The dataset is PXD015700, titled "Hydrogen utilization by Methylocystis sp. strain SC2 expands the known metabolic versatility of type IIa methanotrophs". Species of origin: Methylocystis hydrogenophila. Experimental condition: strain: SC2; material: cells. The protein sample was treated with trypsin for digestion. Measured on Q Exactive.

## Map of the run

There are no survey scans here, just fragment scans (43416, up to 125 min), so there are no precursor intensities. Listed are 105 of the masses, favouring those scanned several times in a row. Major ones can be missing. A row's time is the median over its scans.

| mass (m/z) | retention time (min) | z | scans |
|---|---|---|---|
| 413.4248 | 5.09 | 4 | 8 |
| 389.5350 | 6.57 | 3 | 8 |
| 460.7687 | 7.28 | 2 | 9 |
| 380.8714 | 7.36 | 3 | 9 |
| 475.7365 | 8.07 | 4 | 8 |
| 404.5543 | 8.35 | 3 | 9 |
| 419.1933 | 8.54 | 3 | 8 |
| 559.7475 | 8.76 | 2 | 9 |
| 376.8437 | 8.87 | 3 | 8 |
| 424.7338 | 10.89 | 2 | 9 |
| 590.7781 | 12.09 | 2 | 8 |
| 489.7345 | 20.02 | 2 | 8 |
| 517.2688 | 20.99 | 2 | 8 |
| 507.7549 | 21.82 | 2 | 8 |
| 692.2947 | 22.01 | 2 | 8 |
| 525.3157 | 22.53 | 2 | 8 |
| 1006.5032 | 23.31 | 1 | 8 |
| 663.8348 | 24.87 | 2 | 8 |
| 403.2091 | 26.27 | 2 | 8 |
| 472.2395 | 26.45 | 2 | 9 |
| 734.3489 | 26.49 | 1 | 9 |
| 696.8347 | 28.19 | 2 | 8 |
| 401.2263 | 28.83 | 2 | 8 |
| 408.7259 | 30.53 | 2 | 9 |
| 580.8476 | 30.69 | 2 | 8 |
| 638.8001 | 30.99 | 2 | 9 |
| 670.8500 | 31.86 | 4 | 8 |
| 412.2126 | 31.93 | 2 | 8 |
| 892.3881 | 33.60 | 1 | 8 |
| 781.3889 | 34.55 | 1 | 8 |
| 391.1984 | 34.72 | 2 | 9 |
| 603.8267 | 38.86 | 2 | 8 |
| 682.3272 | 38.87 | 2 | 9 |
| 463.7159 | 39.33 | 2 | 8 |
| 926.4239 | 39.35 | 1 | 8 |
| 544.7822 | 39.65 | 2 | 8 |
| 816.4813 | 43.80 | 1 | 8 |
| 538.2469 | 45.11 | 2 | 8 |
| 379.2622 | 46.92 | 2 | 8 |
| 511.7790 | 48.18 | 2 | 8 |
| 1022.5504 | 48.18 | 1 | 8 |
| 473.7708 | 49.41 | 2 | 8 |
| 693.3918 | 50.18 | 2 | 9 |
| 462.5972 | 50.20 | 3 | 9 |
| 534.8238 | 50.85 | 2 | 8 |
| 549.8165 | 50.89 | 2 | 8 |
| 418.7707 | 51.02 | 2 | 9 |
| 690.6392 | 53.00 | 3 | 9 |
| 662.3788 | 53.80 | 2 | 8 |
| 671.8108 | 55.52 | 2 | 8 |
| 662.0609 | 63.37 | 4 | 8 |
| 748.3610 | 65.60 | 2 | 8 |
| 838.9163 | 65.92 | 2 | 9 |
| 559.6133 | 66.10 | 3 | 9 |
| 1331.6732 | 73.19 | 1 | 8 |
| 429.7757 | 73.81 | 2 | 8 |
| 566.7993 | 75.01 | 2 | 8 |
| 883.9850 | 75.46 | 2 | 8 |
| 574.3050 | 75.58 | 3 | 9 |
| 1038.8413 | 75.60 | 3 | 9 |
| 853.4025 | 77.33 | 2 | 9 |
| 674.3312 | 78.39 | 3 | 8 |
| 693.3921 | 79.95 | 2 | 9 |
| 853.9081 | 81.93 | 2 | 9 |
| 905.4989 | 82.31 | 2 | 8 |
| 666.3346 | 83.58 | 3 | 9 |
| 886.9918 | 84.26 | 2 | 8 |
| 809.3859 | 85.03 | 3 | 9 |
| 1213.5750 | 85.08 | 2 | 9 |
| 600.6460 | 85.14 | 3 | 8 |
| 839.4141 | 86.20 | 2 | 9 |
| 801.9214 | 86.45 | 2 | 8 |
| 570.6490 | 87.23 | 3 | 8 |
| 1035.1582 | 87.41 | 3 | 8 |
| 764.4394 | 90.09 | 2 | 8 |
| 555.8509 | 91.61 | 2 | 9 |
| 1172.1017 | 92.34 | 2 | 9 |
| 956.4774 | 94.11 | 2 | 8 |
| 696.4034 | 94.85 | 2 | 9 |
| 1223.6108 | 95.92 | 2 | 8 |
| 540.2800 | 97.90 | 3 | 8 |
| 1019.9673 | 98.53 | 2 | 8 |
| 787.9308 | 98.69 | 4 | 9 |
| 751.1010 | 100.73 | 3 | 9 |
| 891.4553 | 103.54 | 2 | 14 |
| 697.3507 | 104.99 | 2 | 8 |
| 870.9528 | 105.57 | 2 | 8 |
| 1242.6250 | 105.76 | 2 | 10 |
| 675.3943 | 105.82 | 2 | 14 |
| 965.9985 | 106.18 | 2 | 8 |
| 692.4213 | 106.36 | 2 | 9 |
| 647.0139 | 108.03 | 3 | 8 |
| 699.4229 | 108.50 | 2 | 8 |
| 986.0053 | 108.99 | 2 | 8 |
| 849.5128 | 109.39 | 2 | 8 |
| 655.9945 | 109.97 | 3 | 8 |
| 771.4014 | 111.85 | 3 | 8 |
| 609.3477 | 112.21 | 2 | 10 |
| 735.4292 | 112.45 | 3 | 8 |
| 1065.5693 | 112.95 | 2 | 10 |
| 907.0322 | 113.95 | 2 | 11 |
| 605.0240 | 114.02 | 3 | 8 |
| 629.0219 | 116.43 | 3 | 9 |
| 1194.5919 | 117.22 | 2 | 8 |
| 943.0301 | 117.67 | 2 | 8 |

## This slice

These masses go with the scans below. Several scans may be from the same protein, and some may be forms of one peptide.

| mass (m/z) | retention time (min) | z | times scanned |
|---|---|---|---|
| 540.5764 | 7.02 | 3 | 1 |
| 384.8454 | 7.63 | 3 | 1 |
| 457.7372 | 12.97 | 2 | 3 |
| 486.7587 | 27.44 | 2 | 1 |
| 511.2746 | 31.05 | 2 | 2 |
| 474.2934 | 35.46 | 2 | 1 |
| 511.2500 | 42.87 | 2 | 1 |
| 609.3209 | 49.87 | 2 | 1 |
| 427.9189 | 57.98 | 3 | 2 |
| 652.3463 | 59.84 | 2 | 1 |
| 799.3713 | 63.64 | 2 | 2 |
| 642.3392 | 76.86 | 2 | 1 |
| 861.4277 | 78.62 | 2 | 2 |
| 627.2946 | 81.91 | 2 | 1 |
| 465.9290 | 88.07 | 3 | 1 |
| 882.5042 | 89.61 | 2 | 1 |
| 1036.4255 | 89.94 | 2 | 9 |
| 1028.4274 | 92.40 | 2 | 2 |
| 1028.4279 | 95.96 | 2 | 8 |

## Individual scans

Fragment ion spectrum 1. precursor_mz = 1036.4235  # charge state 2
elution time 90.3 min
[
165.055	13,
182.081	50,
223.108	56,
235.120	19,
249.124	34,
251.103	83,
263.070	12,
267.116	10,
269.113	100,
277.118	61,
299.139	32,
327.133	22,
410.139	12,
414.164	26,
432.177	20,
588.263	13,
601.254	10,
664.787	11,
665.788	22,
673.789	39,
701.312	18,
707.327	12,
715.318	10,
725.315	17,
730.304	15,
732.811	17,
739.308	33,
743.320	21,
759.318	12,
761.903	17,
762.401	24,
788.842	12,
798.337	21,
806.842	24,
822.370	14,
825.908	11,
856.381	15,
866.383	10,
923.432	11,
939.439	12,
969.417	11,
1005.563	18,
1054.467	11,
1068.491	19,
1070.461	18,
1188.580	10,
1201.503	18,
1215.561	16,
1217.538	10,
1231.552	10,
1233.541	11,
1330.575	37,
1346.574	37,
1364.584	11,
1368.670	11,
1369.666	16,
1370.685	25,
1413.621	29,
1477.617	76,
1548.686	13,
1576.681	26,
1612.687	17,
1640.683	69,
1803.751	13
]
Peak assignments: none made
Assignment: no reliable match

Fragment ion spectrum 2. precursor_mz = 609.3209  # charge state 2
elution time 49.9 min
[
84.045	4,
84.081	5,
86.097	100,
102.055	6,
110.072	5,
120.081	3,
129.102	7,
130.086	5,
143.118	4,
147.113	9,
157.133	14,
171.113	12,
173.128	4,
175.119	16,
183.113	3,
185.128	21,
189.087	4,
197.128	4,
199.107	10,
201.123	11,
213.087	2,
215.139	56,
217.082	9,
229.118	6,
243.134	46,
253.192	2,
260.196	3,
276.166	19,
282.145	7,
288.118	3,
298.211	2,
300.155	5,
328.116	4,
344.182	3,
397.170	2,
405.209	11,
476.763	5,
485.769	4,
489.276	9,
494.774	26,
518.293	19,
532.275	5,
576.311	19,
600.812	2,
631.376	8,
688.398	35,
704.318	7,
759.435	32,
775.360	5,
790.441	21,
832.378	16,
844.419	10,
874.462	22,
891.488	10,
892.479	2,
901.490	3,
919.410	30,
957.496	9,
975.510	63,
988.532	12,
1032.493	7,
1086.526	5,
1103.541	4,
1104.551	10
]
Peak assignments: imm(E-18) at 84.045; imm(L/I) at 86.097; imm(E) at 102.055; GL-28 internal at 143.118; GL internal at 171.113; y1 at 175.119; TD-28 internal at 189.087; a2 at 215.139; TD internal at 217.082; b2 at 243.134; y2 at 276.166; TDA internal at 288.118; b3 at 344.182; y3 at 405.209; y4 at 518.293; p-17^2 at 600.812; y5 at 631.376; y6 at 688.398; y7 at 759.435; y8 at 874.462; y9-18 at 957.496; y9 at 975.510; y10 at 1104.551
Assignment: LETDAGLIETR
Assignment confidence: 99%
Protein: Diaminopimelate epimerase (dapF, A0A3G8M3C8, Methylocystis rosea)
Looks chimeric with: IDPTTLSGSVAR/2 at m/z 608.83, with b2 at 229.118; y5 at 489.276; y6 at 576.311; y8 at 790.441; y9 at 891.488

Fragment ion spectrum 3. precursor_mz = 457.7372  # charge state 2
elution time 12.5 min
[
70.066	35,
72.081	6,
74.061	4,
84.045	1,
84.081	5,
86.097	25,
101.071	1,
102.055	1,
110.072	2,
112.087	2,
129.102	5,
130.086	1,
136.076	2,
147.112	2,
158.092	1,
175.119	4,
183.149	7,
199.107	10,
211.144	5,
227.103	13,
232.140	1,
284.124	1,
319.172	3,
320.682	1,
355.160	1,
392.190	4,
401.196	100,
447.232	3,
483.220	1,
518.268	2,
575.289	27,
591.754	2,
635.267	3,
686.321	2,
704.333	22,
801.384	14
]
Peak assignments: imm(P) at 70.066; imm(E-18) at 84.045; imm(L/I) at 86.097; imm(Q) at 101.071; imm(E) at 102.055; imm(R-17) at 112.087; y1-17 at 158.092; y1 at 175.119; a2 at 183.149; PE-28 internal at 199.107; b2 at 211.144; PE internal at 227.103; y2 at 232.140; PEG internal at 284.124; y3 at 319.172; PEGA internal at 355.160; y8-18^2 at 392.190; y8^2 at 401.196; y4 at 447.232; PEGAQ internal at 483.220; y5 at 518.268; y6 at 575.289; y7-18 at 686.321; y7 at 704.333; y8 at 801.384
Assignment: IPEGAQSGR
Assignment confidence: 99%
Protein: Chaperone protein DnaJ (dnaJ, A0ABX6EG23, Methylocystis rosea)

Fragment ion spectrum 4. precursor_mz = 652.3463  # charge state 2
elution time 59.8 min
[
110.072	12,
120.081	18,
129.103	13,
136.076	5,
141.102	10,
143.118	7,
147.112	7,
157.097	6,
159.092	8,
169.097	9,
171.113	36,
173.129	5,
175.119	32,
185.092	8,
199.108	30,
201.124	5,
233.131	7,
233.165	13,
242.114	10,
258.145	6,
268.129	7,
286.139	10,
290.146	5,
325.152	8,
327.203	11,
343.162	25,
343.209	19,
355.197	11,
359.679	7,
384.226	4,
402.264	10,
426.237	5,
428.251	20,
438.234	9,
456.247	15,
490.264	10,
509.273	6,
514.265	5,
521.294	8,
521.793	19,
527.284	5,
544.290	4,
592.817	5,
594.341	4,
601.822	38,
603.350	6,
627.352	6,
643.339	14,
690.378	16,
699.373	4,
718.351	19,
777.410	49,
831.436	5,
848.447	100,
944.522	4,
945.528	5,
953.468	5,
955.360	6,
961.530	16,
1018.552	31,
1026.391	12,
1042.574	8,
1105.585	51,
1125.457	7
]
Peak assignments: none made
Assignment: no confident match
Seems to contain ions of: DVEDHGC[+57.0215]AAAVLPYDPAR/3 at m/z 652.63, with y1 at 175.119; y3 at 343.209; y6 at 718.351; y7 at 831.436; b9 at 955.360; b10 at 1026.391; b11 at 1125.457

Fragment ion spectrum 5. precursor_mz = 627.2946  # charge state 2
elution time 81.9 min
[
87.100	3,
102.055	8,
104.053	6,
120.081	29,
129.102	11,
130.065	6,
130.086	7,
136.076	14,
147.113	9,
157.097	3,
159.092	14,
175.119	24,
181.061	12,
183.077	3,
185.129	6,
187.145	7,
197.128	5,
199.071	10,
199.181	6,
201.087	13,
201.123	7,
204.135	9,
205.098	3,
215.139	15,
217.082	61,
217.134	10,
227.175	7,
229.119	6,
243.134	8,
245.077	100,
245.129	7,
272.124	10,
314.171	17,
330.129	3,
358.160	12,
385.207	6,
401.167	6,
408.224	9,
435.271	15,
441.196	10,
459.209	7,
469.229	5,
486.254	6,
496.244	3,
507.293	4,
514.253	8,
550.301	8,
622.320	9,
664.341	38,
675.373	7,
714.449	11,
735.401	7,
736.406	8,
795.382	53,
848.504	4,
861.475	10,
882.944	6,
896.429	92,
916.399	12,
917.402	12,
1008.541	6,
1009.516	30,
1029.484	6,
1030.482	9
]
Peak assignments: imm(E) at 102.055; imm(M) at 104.053; imm(F) at 120.081; y1 at 175.119; LT-28 internal at 187.145; LT-18 internal at 197.128; LT internal at 215.139; a2 at 217.082; EL internal at 243.134; b2 at 245.077; b3 at 358.160; y3 at 435.271; b4-18 at 441.196; b4 at 459.209; y4 at 550.301; y5 at 664.341; y6 at 795.382; y7 at 896.429; y8 at 1009.516
Assignment: DELTMNDFLR
Assignment confidence: 99%
Protein: (2Fe-2S)-binding protein (EHO51_03530, A0A3G8M4B1, Methylocystis rosea)

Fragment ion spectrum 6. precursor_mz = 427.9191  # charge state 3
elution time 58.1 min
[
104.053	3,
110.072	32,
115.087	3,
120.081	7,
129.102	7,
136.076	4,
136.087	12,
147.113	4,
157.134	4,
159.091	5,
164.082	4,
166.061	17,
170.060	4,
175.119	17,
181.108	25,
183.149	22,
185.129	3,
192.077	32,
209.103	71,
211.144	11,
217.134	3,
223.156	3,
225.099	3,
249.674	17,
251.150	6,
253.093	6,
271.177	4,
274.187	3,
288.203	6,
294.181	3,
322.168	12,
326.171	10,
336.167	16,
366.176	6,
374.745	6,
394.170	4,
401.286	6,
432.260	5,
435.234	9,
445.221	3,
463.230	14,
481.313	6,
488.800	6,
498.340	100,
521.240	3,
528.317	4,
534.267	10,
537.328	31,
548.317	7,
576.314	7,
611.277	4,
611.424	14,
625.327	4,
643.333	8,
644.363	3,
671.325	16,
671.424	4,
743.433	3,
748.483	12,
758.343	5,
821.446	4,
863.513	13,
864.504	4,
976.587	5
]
Peak assignments: imm(H) at 110.072; y1 at 175.119; a2 at 181.108; PL-28 internal at 183.149; b2 at 209.103; PL internal at 211.144; HL-28 internal at 223.156; DH-28 internal at 225.099; y4^2 at 249.674; HL internal at 251.150; DH internal at 253.093; y2-17 at 271.177; y2 at 288.203; PLD internal at 326.171; b6^2 at 336.167; LDH internal at 366.176; y6^2 at 374.745; y3 at 401.286; y7^2 at 432.260; HPLD internal at 463.230; y4-17 at 481.313; y8^2 at 488.800; y4 at 498.340; y9-18^2 at 528.317; b5 at 534.267; y9^2 at 537.328; PLDHL internal at 576.314; y5 at 611.424; a6 at 643.333; b6 at 671.325; y6 at 748.483; y7 at 863.513; y8 at 976.587
Assignment: AHPLDHLPILR
Assignment confidence: 99%
Protein: Diaminopimelate epimerase (dapF, A0A3G8M3C8, Methylocystis rosea)

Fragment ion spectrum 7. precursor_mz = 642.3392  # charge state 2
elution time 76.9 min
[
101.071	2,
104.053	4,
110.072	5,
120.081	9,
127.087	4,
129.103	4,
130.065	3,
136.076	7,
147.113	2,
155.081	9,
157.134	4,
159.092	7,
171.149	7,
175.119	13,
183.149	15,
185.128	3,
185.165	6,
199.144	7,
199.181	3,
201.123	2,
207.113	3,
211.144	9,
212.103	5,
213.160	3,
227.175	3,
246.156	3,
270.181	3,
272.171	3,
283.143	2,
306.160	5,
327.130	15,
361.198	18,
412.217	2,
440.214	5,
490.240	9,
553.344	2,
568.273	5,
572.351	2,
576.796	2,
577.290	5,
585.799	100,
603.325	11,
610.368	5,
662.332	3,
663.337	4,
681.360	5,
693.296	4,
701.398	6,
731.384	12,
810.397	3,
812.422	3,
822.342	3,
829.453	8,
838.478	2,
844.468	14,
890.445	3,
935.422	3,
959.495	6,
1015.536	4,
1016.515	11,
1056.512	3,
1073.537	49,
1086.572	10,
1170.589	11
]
Peak assignments: imm(Q) at 101.071; PG-28 internal at 127.087; PG internal at 155.081; imm(W) at 159.092; y1 at 175.119; a2 at 183.149; b2 at 211.144; PGG internal at 212.103; PGGD internal at 327.130; y2 at 361.198; a5 at 412.217; b5 at 440.214; y3 at 490.240; PGGDLQ internal at 568.273; y10-18^2 at 576.796; y10-17^2 at 577.290; y10^2 at 585.799; y4 at 603.325; b7 at 681.360; y5 at 731.384; y6 at 844.468; y7 at 959.495; y8 at 1016.515; y9-17 at 1056.512; y9 at 1073.537; y10 at 1170.589
Assignment: LPGGDLQIEWR
Assignment confidence: 99%
Protein: Diaminopimelate epimerase (dapF, A0A3G8M3C8, Methylocystis rosea)

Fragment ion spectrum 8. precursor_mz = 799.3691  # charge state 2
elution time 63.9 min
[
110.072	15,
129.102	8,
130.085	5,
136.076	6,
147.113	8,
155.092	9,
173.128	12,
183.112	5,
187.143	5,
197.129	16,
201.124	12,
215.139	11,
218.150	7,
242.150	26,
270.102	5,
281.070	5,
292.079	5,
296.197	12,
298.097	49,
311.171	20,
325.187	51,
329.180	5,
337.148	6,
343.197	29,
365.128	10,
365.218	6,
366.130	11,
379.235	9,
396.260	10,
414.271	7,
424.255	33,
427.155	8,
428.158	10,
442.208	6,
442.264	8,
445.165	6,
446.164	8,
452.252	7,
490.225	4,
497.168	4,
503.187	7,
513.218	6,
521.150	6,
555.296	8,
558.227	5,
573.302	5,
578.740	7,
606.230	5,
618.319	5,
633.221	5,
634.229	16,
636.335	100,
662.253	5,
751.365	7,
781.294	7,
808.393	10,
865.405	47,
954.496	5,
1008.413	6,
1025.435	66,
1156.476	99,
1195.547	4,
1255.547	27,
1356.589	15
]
Peak assignments: y1-18 at 129.102; y1-17 at 130.085; y1 at 147.113; LT-28 internal at 187.143; LT-18 internal at 197.129; y2-17 at 201.124; LT internal at 215.139; y2 at 218.150; b3 at 242.150; MC[+57.0215] internal at 292.079; b4-18 at 325.187; b4 at 343.197; y3 at 365.218; a5 at 414.271; b5-18 at 424.255; b5 at 442.264; y4 at 452.252; y10^2 at 513.218; b6-18 at 555.296; b6 at 573.302; y11^2 at 578.740; y6-18 at 618.319; y6 at 636.335; y7 at 751.365; y8 at 808.393; y9 at 865.405; y10-17 at 1008.413; y10 at 1025.435; y11 at 1156.476; y12 at 1255.547; y13 at 1356.589
Assignment: GALTVMC[+57.0215]GGDPSSFAK
Assignment confidence: 99%
Protein: NAD(P)-dependent oxidoreductase (F7D13_10730, A0ABX6EIJ1, Methylocystis rosea)

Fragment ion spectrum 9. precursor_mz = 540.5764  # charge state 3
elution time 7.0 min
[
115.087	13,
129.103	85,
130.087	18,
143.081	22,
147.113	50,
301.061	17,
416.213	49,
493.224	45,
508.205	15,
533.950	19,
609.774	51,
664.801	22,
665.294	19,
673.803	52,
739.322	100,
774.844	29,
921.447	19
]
Peak assignments: a2 at 115.087; y1-18 at 129.103; y1-17 at 130.087; b2 at 143.081; y1 at 147.113; y4 at 416.213; y10^2 at 609.774; y11-18^2 at 664.801; y11-17^2 at 665.294; y11^2 at 673.803; y12^2 at 739.322; y13^2 at 774.844; y8 at 921.447
Assignment: AAMQC[+57.0215]HPDRHPGDK
Assignment confidence: 99%
Protein: Chaperone protein DnaJ (dnaJ, A0ABX6EG23, Methylocystis rosea)

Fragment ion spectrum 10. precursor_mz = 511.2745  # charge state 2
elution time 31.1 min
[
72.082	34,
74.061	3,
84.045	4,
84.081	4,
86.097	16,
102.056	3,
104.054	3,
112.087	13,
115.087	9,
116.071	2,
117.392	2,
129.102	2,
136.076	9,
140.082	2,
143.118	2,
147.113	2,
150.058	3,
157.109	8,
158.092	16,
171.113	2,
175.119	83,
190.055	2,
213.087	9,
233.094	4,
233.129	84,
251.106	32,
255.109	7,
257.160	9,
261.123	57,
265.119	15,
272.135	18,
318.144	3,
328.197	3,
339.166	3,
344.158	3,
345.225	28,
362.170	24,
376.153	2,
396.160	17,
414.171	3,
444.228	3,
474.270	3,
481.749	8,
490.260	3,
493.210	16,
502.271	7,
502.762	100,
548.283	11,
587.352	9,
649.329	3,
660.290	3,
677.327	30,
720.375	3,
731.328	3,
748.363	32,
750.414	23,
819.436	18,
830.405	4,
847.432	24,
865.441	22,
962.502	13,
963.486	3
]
Peak assignments: imm(E-18) at 84.045; imm(L/I) at 86.097; imm(E) at 102.056; imm(R-17) at 112.087; imm(Y) at 136.076; y1-18 at 157.109; y1-17 at 158.092; y1 at 175.119; b2-17 at 255.109; b2 at 272.135; y4 at 474.270; p-18^2 at 502.271; p-17^2 at 502.762; b4 at 548.283; y5 at 587.352; y6 at 750.414; a7 at 819.436; b7-17 at 830.405; b7 at 847.432; y7 at 865.441
Assignment: RDYIGIER
Assignment confidence: 99%
Protein: Methyltransferase (gst_1, A0A9W6GPP0, Methylocystis echinoides)

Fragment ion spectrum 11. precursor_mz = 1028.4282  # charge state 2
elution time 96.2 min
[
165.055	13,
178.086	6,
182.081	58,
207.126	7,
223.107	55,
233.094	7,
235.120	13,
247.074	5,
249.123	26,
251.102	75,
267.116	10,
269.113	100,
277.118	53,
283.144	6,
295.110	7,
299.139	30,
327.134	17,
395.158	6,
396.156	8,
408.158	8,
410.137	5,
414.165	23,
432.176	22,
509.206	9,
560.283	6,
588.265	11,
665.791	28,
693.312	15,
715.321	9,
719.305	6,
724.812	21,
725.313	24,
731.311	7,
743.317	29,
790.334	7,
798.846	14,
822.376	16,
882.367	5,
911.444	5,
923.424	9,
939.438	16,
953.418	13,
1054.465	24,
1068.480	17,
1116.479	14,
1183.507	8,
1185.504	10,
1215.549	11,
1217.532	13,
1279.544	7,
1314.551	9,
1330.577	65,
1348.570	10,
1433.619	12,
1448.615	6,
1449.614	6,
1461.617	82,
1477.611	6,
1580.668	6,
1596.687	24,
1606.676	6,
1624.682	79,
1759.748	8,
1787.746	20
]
Peak assignments: y1 at 182.081; PH-28 internal at 207.126; MT internal at 233.094; PH internal at 235.120; DM internal at 247.074; a2 at 249.123; y2-18 at 251.102; MY-28 internal at 267.116; y2 at 269.113; b2 at 277.118; MY internal at 295.110; YY-28 internal at 299.139; YY internal at 327.134; b3 at 408.158; DMY internal at 410.137; y3-18 at 414.165; y3 at 432.176; b4 at 509.206; PHPVE internal at 560.283; PVEFD internal at 588.265; b11^2 at 665.791; a6 at 715.321; PVEFDM internal at 719.305; b6-18 at 725.313; b12^2 at 731.311; b6 at 743.317; a8 at 911.444; b8 at 939.438; b9 at 1068.480; b10 at 1215.549; b11 at 1330.577; a12 at 1433.619; b12 at 1461.617; a13 at 1596.687; b13-18 at 1606.676; b13 at 1624.682; a14 at 1759.748; b14 at 1787.746
Assignment: FEMTPHPVEFDMYYSY
Assignment confidence: 99%
Protein: Glutamine synthetase (glnA, A0A3G8M7X7, Methylocystis rosea)

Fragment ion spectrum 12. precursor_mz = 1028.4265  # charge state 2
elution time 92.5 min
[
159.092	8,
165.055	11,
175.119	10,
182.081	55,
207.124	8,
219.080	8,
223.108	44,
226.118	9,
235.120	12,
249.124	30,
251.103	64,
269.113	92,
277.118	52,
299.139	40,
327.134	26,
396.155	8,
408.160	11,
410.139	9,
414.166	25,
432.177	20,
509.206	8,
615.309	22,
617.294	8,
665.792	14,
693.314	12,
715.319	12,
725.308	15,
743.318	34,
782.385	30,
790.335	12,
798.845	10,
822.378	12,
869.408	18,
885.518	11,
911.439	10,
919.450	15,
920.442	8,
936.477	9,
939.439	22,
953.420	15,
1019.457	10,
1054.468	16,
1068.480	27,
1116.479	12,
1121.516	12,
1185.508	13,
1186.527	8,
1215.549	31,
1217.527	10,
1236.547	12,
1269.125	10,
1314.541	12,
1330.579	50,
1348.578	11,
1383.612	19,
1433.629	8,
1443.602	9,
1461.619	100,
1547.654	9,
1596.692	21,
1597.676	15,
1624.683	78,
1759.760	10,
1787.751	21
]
Same precursor as scan 11, but 4 min earlier. Recurring here: scan 11's b11, b11^2, b12, b13, b14, y1, y2 and y3.
Peak assignments: y1 at 182.081; PH-28 internal at 207.124; PH internal at 235.120; a2 at 249.124; y2-18 at 251.103; y2 at 269.113; b2 at 277.118; YY-28 internal at 299.139; YY internal at 327.134; b3 at 408.160; DMY internal at 410.139; y3-18 at 414.166; y3 at 432.177; b4 at 509.206; b11^2 at 665.792; a6 at 715.319; b6-18 at 725.308; b6 at 743.318; a8 at 911.439; b8 at 939.439; b9 at 1068.480; b10 at 1215.549; b11 at 1330.579; a12 at 1433.629; b12-18 at 1443.602; b12 at 1461.619; y12 at 1547.654; a13 at 1596.692; b13 at 1624.683; a14 at 1759.760; b14 at 1787.751
Assignment: FEMTPHPVEFDMYYSY
Assignment confidence: 99%
Protein: Glutamine synthetase (glnA, A0A3G8M7X7, Methylocystis rosea)

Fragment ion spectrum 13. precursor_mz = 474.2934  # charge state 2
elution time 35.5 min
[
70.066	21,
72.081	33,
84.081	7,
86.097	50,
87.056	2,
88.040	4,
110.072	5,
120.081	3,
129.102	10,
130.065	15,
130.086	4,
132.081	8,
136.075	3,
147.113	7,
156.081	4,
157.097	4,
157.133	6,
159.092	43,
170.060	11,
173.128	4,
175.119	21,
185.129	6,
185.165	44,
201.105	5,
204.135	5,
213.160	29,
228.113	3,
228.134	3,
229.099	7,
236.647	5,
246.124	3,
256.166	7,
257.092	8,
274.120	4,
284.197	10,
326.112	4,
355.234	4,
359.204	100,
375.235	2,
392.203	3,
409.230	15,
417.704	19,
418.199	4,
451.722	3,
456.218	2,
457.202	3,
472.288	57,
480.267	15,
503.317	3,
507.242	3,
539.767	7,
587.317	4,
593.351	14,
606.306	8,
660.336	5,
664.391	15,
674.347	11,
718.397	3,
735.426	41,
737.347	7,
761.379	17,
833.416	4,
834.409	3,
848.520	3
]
Peak assignments: none made
Assignment: no confident match

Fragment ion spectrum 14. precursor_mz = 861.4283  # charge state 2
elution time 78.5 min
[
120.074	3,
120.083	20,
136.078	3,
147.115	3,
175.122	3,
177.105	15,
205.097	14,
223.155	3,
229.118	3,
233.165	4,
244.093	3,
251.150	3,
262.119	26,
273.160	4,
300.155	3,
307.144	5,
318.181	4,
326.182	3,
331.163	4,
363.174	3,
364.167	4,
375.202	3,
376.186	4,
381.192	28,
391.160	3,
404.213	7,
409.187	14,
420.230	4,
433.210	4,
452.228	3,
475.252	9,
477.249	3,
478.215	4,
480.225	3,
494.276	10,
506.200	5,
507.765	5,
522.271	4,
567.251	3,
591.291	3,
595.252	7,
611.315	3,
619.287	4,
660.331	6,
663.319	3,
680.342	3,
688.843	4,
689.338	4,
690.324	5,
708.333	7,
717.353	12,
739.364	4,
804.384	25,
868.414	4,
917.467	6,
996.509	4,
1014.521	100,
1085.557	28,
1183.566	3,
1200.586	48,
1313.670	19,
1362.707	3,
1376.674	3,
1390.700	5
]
Peak assignments: imm(F) at 120.083; y1 at 147.115; b2 at 205.097; ID internal at 229.118; b3 at 262.119; IDA internal at 300.155; GFI internal at 318.181; FID internal at 376.186; a4 at 381.192; y4 at 404.213; b4 at 409.187; GFID internal at 433.210; y5 at 475.252; a5 at 494.276; y11^2 at 507.765; b5 at 522.271; b6-18 at 619.287; y7 at 660.331; a7 at 680.342; b7-18 at 690.324; b7 at 708.333; y8 at 717.353; y9 at 804.384; y10 at 917.467; y11-18 at 996.509; y11 at 1014.521; y12 at 1085.557; y13-17 at 1183.566; y13 at 1200.586; y14 at 1313.670
Assignment: GFGFIDAPISGGQAGAEK
Assignment confidence: 99%
Protein: NAD(P)-dependent oxidoreductase (F7D13_10730, A0ABX6EIJ1, Methylocystis rosea)

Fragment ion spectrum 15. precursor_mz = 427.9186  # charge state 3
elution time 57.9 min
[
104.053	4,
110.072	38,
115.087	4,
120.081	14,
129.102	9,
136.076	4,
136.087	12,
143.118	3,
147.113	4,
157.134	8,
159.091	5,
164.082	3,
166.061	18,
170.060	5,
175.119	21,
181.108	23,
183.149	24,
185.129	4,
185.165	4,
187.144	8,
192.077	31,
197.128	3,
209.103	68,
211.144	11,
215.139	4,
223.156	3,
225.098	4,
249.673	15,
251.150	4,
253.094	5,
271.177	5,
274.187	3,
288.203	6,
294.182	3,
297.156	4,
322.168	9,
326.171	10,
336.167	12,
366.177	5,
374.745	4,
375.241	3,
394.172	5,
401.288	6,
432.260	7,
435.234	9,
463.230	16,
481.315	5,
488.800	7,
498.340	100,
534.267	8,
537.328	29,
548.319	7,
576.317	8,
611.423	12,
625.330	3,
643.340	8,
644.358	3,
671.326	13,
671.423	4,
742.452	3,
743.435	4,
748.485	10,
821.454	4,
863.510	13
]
Same precursor as scan 6 and at about the same time. Shared peaks include that scan's y4^2, y5, y6, y6^2, y7, y7^2, y8^2 and y9^2.
Peak assignments: imm(H) at 110.072; y1 at 175.119; a2 at 181.108; PL-28 internal at 183.149; b2 at 209.103; PL internal at 211.144; HL-28 internal at 223.156; DH-28 internal at 225.098; y4^2 at 249.673; HL internal at 251.150; DH internal at 253.094; y2-17 at 271.177; y2 at 288.203; PLD internal at 326.171; b6^2 at 336.167; LDH internal at 366.177; y6^2 at 374.745; y3 at 401.288; y7^2 at 432.260; HPLD internal at 463.230; y4-17 at 481.315; y8^2 at 488.800; y4 at 498.340; b5 at 534.267; y9^2 at 537.328; PLDHL internal at 576.317; y5 at 611.423; b6 at 671.326; y6 at 748.485; y7 at 863.510
Assignment: AHPLDHLPILR
Assignment confidence: 99%
Protein: Diaminopimelate epimerase (dapF, A0A3G8M3C8, Methylocystis rosea)

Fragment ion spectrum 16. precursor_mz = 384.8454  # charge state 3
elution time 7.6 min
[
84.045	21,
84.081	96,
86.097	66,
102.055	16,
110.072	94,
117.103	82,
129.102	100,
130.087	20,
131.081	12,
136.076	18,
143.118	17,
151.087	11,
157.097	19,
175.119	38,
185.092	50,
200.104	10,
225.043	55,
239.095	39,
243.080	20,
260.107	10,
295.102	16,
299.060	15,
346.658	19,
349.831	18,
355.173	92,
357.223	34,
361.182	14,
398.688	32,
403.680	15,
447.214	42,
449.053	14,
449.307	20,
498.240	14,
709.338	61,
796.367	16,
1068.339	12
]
Peak assignments: imm(E-18) at 84.045; imm(E) at 102.055; imm(H) at 110.072; y1 at 175.119; b2 at 260.107; y6-17^2 at 346.658; y6^2 at 355.173; y3 at 361.182; y7^2 at 398.688; y8^2 at 447.214; y4 at 498.240; y6 at 709.338; y7 at 796.367
Assignment: VC[+57.0215]PSPNHGER
Assignment confidence: 99%
Protein: Thiamine-phosphate synthase (F7D13_09885, A0ABX6EIQ4, Methylocystis rosea)

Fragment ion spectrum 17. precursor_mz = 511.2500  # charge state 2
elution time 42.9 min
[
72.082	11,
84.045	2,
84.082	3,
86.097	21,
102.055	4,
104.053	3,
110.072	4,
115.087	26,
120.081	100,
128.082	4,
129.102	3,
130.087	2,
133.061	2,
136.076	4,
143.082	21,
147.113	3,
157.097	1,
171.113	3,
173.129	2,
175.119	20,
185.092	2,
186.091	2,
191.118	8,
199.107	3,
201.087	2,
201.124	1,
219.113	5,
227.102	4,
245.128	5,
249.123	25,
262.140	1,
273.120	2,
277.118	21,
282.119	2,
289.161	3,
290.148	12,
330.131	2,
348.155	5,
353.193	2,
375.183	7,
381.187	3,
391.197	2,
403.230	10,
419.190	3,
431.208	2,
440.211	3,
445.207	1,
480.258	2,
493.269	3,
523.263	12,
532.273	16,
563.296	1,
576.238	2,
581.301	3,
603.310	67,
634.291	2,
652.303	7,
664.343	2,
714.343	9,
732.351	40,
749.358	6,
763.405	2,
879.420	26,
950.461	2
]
Peak assignments: imm(E-18) at 84.045; imm(L/I) at 86.097; imm(E) at 102.055; a2 at 115.087; imm(F) at 120.081; b2 at 143.082; y1 at 175.119; AF-28 internal at 191.118; EA internal at 201.087; AF internal at 219.113; FE-28 internal at 249.123; y2-17 at 273.120; FE internal at 277.118; b3 at 290.148; EAE internal at 330.131; AFE internal at 348.155; a4 at 391.197; y3 at 403.230; b4 at 419.190; y7-18^2 at 431.208; y7^2 at 440.211; y4 at 532.273; y5 at 603.310; b7-18 at 714.343; b7 at 732.351; y7 at 879.420; y8 at 950.461
Assignment: AAFEAEIDR
Assignment confidence: 99%
Protein: Uncharacterized protein (F7D13_08705, A0ABX6EJB8, Methylocystis rosea)
Looks chimeric with: VSGHVTISPEGSGFR/3 at m/z 510.59, with b4 at 381.187; b5 at 480.258; y5 at 523.263; b6 at 581.301; y6 at 652.303; y7 at 749.358

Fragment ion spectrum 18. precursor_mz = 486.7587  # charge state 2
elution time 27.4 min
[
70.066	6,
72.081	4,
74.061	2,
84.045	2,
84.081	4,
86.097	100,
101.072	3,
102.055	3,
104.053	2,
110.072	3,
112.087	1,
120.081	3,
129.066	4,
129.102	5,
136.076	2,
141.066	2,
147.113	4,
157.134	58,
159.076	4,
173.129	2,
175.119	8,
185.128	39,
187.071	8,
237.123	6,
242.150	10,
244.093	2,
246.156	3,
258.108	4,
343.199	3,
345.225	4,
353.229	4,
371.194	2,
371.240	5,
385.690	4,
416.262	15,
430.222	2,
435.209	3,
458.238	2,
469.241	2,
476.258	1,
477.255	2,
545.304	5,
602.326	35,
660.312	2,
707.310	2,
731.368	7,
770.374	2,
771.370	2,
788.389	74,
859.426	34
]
Peak assignments: imm(E-18) at 84.045; imm(L/I) at 86.097; AG-28 internal at 101.072; imm(E) at 102.055; imm(R-17) at 112.087; AG internal at 129.066; a2 at 157.134; GE-28 internal at 159.076; y1 at 175.119; b2 at 185.128; GE internal at 187.071; b3 at 242.150; GEG internal at 244.093; AGE internal at 258.108; a4 at 343.199; y3 at 345.225; b4 at 371.194; y8-18^2 at 385.690; y4 at 416.262; y5 at 545.304; y6 at 602.326; y7 at 731.368; y8-18 at 770.374; y8-17 at 771.370; y8 at 788.389; y9 at 859.426
Assignment: LAGEGEAGLR
Assignment confidence: 99%
Protein: Chaperone protein DnaJ (dnaJ, A0ABX6EG23, Methylocystis rosea)

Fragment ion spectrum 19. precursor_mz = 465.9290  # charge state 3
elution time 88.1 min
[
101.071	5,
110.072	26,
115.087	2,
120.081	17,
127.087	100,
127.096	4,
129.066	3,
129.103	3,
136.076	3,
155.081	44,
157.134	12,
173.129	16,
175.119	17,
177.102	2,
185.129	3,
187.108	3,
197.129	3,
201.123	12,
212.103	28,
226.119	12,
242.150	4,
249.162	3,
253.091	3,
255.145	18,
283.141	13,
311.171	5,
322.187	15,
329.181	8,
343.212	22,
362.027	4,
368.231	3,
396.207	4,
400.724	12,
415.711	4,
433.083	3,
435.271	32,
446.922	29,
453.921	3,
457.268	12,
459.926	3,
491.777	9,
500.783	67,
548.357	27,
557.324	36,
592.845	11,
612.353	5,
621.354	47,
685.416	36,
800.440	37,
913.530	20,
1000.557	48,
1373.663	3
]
Peak assignments: GA-28 internal at 101.071; imm(H) at 110.072; imm(F) at 120.081; a2 at 127.087; GA internal at 129.066; b2 at 155.081; AI-28 internal at 157.134; IS-28 internal at 173.129; y1 at 175.119; AI internal at 185.129; IS internal at 201.123; b3 at 212.103; PGA internal at 226.119; GAI internal at 242.150; DH internal at 253.091; a4 at 255.145; b4 at 283.141; y2 at 322.187; GAIS internal at 329.181; y5^2 at 343.212; y6^2 at 400.724; b9-18^2 at 415.711; y3 at 435.271; y12^3 at 446.922; y7^2 at 457.268; p-18^3 at 459.926; y8-18^2 at 491.777; y8^2 at 500.783; y4 at 548.357; y9^2 at 557.324; y10^2 at 592.845; y11-18^2 at 612.353; y11^2 at 621.354; y5 at 685.416; y6 at 800.440; y7 at 913.530; y8 at 1000.557
Assignment: GPGAISLDHLLFR
Assignment confidence: 99%
Protein: DoxX family membrane protein (F7D13_01720, A0ABX6EFW4, Methylocystis rosea)

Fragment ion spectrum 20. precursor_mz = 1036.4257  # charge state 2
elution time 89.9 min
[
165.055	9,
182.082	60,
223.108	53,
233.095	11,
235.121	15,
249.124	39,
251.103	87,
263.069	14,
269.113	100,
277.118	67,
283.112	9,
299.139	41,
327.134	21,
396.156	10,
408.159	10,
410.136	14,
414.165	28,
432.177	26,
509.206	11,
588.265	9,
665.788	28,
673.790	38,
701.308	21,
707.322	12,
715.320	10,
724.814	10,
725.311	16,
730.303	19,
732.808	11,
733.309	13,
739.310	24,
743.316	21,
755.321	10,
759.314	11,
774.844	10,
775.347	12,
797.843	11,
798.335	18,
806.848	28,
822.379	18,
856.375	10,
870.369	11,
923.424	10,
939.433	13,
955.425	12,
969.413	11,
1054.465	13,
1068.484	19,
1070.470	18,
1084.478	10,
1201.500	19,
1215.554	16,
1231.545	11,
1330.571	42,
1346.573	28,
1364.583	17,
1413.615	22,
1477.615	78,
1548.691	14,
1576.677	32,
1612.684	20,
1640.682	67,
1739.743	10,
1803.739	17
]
Compared with scan 11, the neutral mass is about 15.99 Da heavier. The peaks in common include that scan's b8, b9, b10, b11, b11^2, y1, y2 and y3. Moved by the same mass, divided by the ion's charge: that scan's b12 to 1477.615, b12^2 to 739.310, b13 to 1640.682, b14 to 1803.739.
Peak assignments: y1 at 182.082; MT internal at 233.095; PH internal at 235.121; a2 at 249.124; y2-18 at 251.103; DM[+15.9949] internal at 263.069; y2 at 269.113; b2 at 277.118; YY-28 internal at 299.139; YY internal at 327.134; b3 at 408.159; FDM[+15.9949] internal at 410.136; y3-18 at 414.165; y3 at 432.177; b4 at 509.206; PVEFD internal at 588.265; b11^2 at 665.788; a6 at 715.320; b6-18 at 725.311; b12-18^2 at 730.303; b12^2 at 739.310; b6 at 743.316; b8 at 939.433; b9 at 1068.484; b10 at 1215.554; b11 at 1330.571; b12-64 at 1413.615; b12 at 1477.615; b13-64 at 1576.677; a13 at 1612.684; b13 at 1640.682; b14-64 at 1739.743; b14 at 1803.739
Assignment: FEMTPHPVEFDM[+15.9949]YYSY
Assignment confidence: 95%
Protein: Glutamine synthetase (glnA, A0A3G8M7X7, Methylocystis rosea)

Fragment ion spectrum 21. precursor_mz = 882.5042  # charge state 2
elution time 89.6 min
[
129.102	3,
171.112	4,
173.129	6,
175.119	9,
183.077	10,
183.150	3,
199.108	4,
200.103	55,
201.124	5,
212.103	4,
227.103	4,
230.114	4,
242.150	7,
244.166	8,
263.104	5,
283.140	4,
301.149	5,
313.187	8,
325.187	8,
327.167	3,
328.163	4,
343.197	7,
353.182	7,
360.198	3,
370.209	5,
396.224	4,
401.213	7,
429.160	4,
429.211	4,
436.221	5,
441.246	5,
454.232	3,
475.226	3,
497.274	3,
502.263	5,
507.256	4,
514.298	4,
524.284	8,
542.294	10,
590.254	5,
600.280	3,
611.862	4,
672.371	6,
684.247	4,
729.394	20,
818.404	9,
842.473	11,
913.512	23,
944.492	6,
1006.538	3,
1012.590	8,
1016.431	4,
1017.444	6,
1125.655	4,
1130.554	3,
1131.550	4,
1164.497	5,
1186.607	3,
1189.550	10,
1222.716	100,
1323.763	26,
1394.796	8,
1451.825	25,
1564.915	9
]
Peak assignments: IG internal at 171.112; y1 at 175.119; b2-17 at 183.077; TP internal at 199.108; b2 at 200.103; GAT-18 internal at 212.103; PE internal at 227.103; GAT internal at 230.114; QI internal at 242.150; b3 at 313.187; GATP internal at 327.167; IGAT internal at 343.197; b4-17 at 353.182; b4 at 370.209; y3 at 401.213; b5 at 441.246; y4 at 502.263; a6 at 514.298; b6-18 at 524.284; b6 at 542.294; y12^2 at 611.862; y6 at 672.371; y7 at 729.394; y8 at 842.473; y9 at 913.512; y11 at 1125.655; y12 at 1222.716; y13 at 1323.763; y14 at 1394.796; y15 at 1451.825; y16 at 1564.915
Assignment: AQIGATPLVAIGGLTPER
Assignment confidence: 99%
Protein: Thiamine-phosphate synthase (F7D13_09885, A0ABX6EIQ4, Methylocystis rosea)

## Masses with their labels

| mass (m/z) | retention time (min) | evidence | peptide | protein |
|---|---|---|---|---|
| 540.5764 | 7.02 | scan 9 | AAMQC[+57.0215]HPDRHPGDK | dnaJ |
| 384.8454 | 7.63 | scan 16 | VC[+57.0215]PSPNHGER | Thiamine-phosphate synthase (A0ABX6EIQ4) |
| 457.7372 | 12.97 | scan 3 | IPEGAQSGR | dnaJ |
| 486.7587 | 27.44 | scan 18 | LAGEGEAGLR | dnaJ |
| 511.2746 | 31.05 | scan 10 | RDYIGIER | Methyltransferase (A0A9W6GPP0) |
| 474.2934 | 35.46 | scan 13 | unassigned | - |
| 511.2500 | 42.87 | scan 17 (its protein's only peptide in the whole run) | AAFEAEIDR | Uncharacterized protein (A0ABX6EJB8) (rests on one peptide) |
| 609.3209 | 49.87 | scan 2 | LETDAGLIETR | dapF |
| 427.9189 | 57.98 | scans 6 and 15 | AHPLDHLPILR | dapF |
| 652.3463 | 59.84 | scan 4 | unassigned | - |
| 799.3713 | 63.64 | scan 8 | GALTVMC[+57.0215]GGDPSSFAK | NAD(P)-dependent oxidoreductase (A0ABX6EIJ1) |
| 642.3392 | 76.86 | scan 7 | LPGGDLQIEWR | dapF |
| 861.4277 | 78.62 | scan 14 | GFGFIDAPISGGQAGAEK | NAD(P)-dependent oxidoreductase (A0ABX6EIJ1) |
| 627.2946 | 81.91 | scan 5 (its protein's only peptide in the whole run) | DELTMNDFLR | (2Fe-2S)-binding protein (A0A3G8M4B1) (rests on one peptide) |
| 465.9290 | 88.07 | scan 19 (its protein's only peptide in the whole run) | GPGAISLDHLLFR | DoxX family membrane protein (A0ABX6EFW4) (rests on one peptide) |
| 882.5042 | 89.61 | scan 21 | AQIGATPLVAIGGLTPER | Thiamine-phosphate synthase (A0ABX6EIQ4) |
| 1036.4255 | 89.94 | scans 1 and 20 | FEMTPHPVEFDM[+15.9949]YYSY | glnA |
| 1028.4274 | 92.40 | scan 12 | FEMTPHPVEFDMYYSY | glnA |
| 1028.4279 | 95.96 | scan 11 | FEMTPHPVEFDMYYSY | glnA |

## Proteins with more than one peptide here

- Scans 2, 6, 7 and 15: 3 peptides of Diaminopimelate epimerase (dapF, A0A3G8M3C8, Methylocystis rosea). These scans cover residues 2-12, 100-110 and 248-258 of its 287 residues.
- Scans 3, 9 and 18: 3 peptides of Chaperone protein DnaJ (dnaJ, A0ABX6EG23, Methylocystis rosea). These scans cover residues 28-41, 228-237 and 294-302 of its 370 residues.
- Scans 8 and 14: 2 peptides of NAD(P)-dependent oxidoreductase (F7D13_10730, A0ABX6EIJ1, Methylocystis rosea). These scans cover residues 117-150 of its 291 residues.
- Scans 16 and 21: 2 peptides of Thiamine-phosphate synthase (F7D13_09885, A0ABX6EIQ4, Methylocystis rosea). These scans cover residues 148-165 and 219-228 of its 456 residues.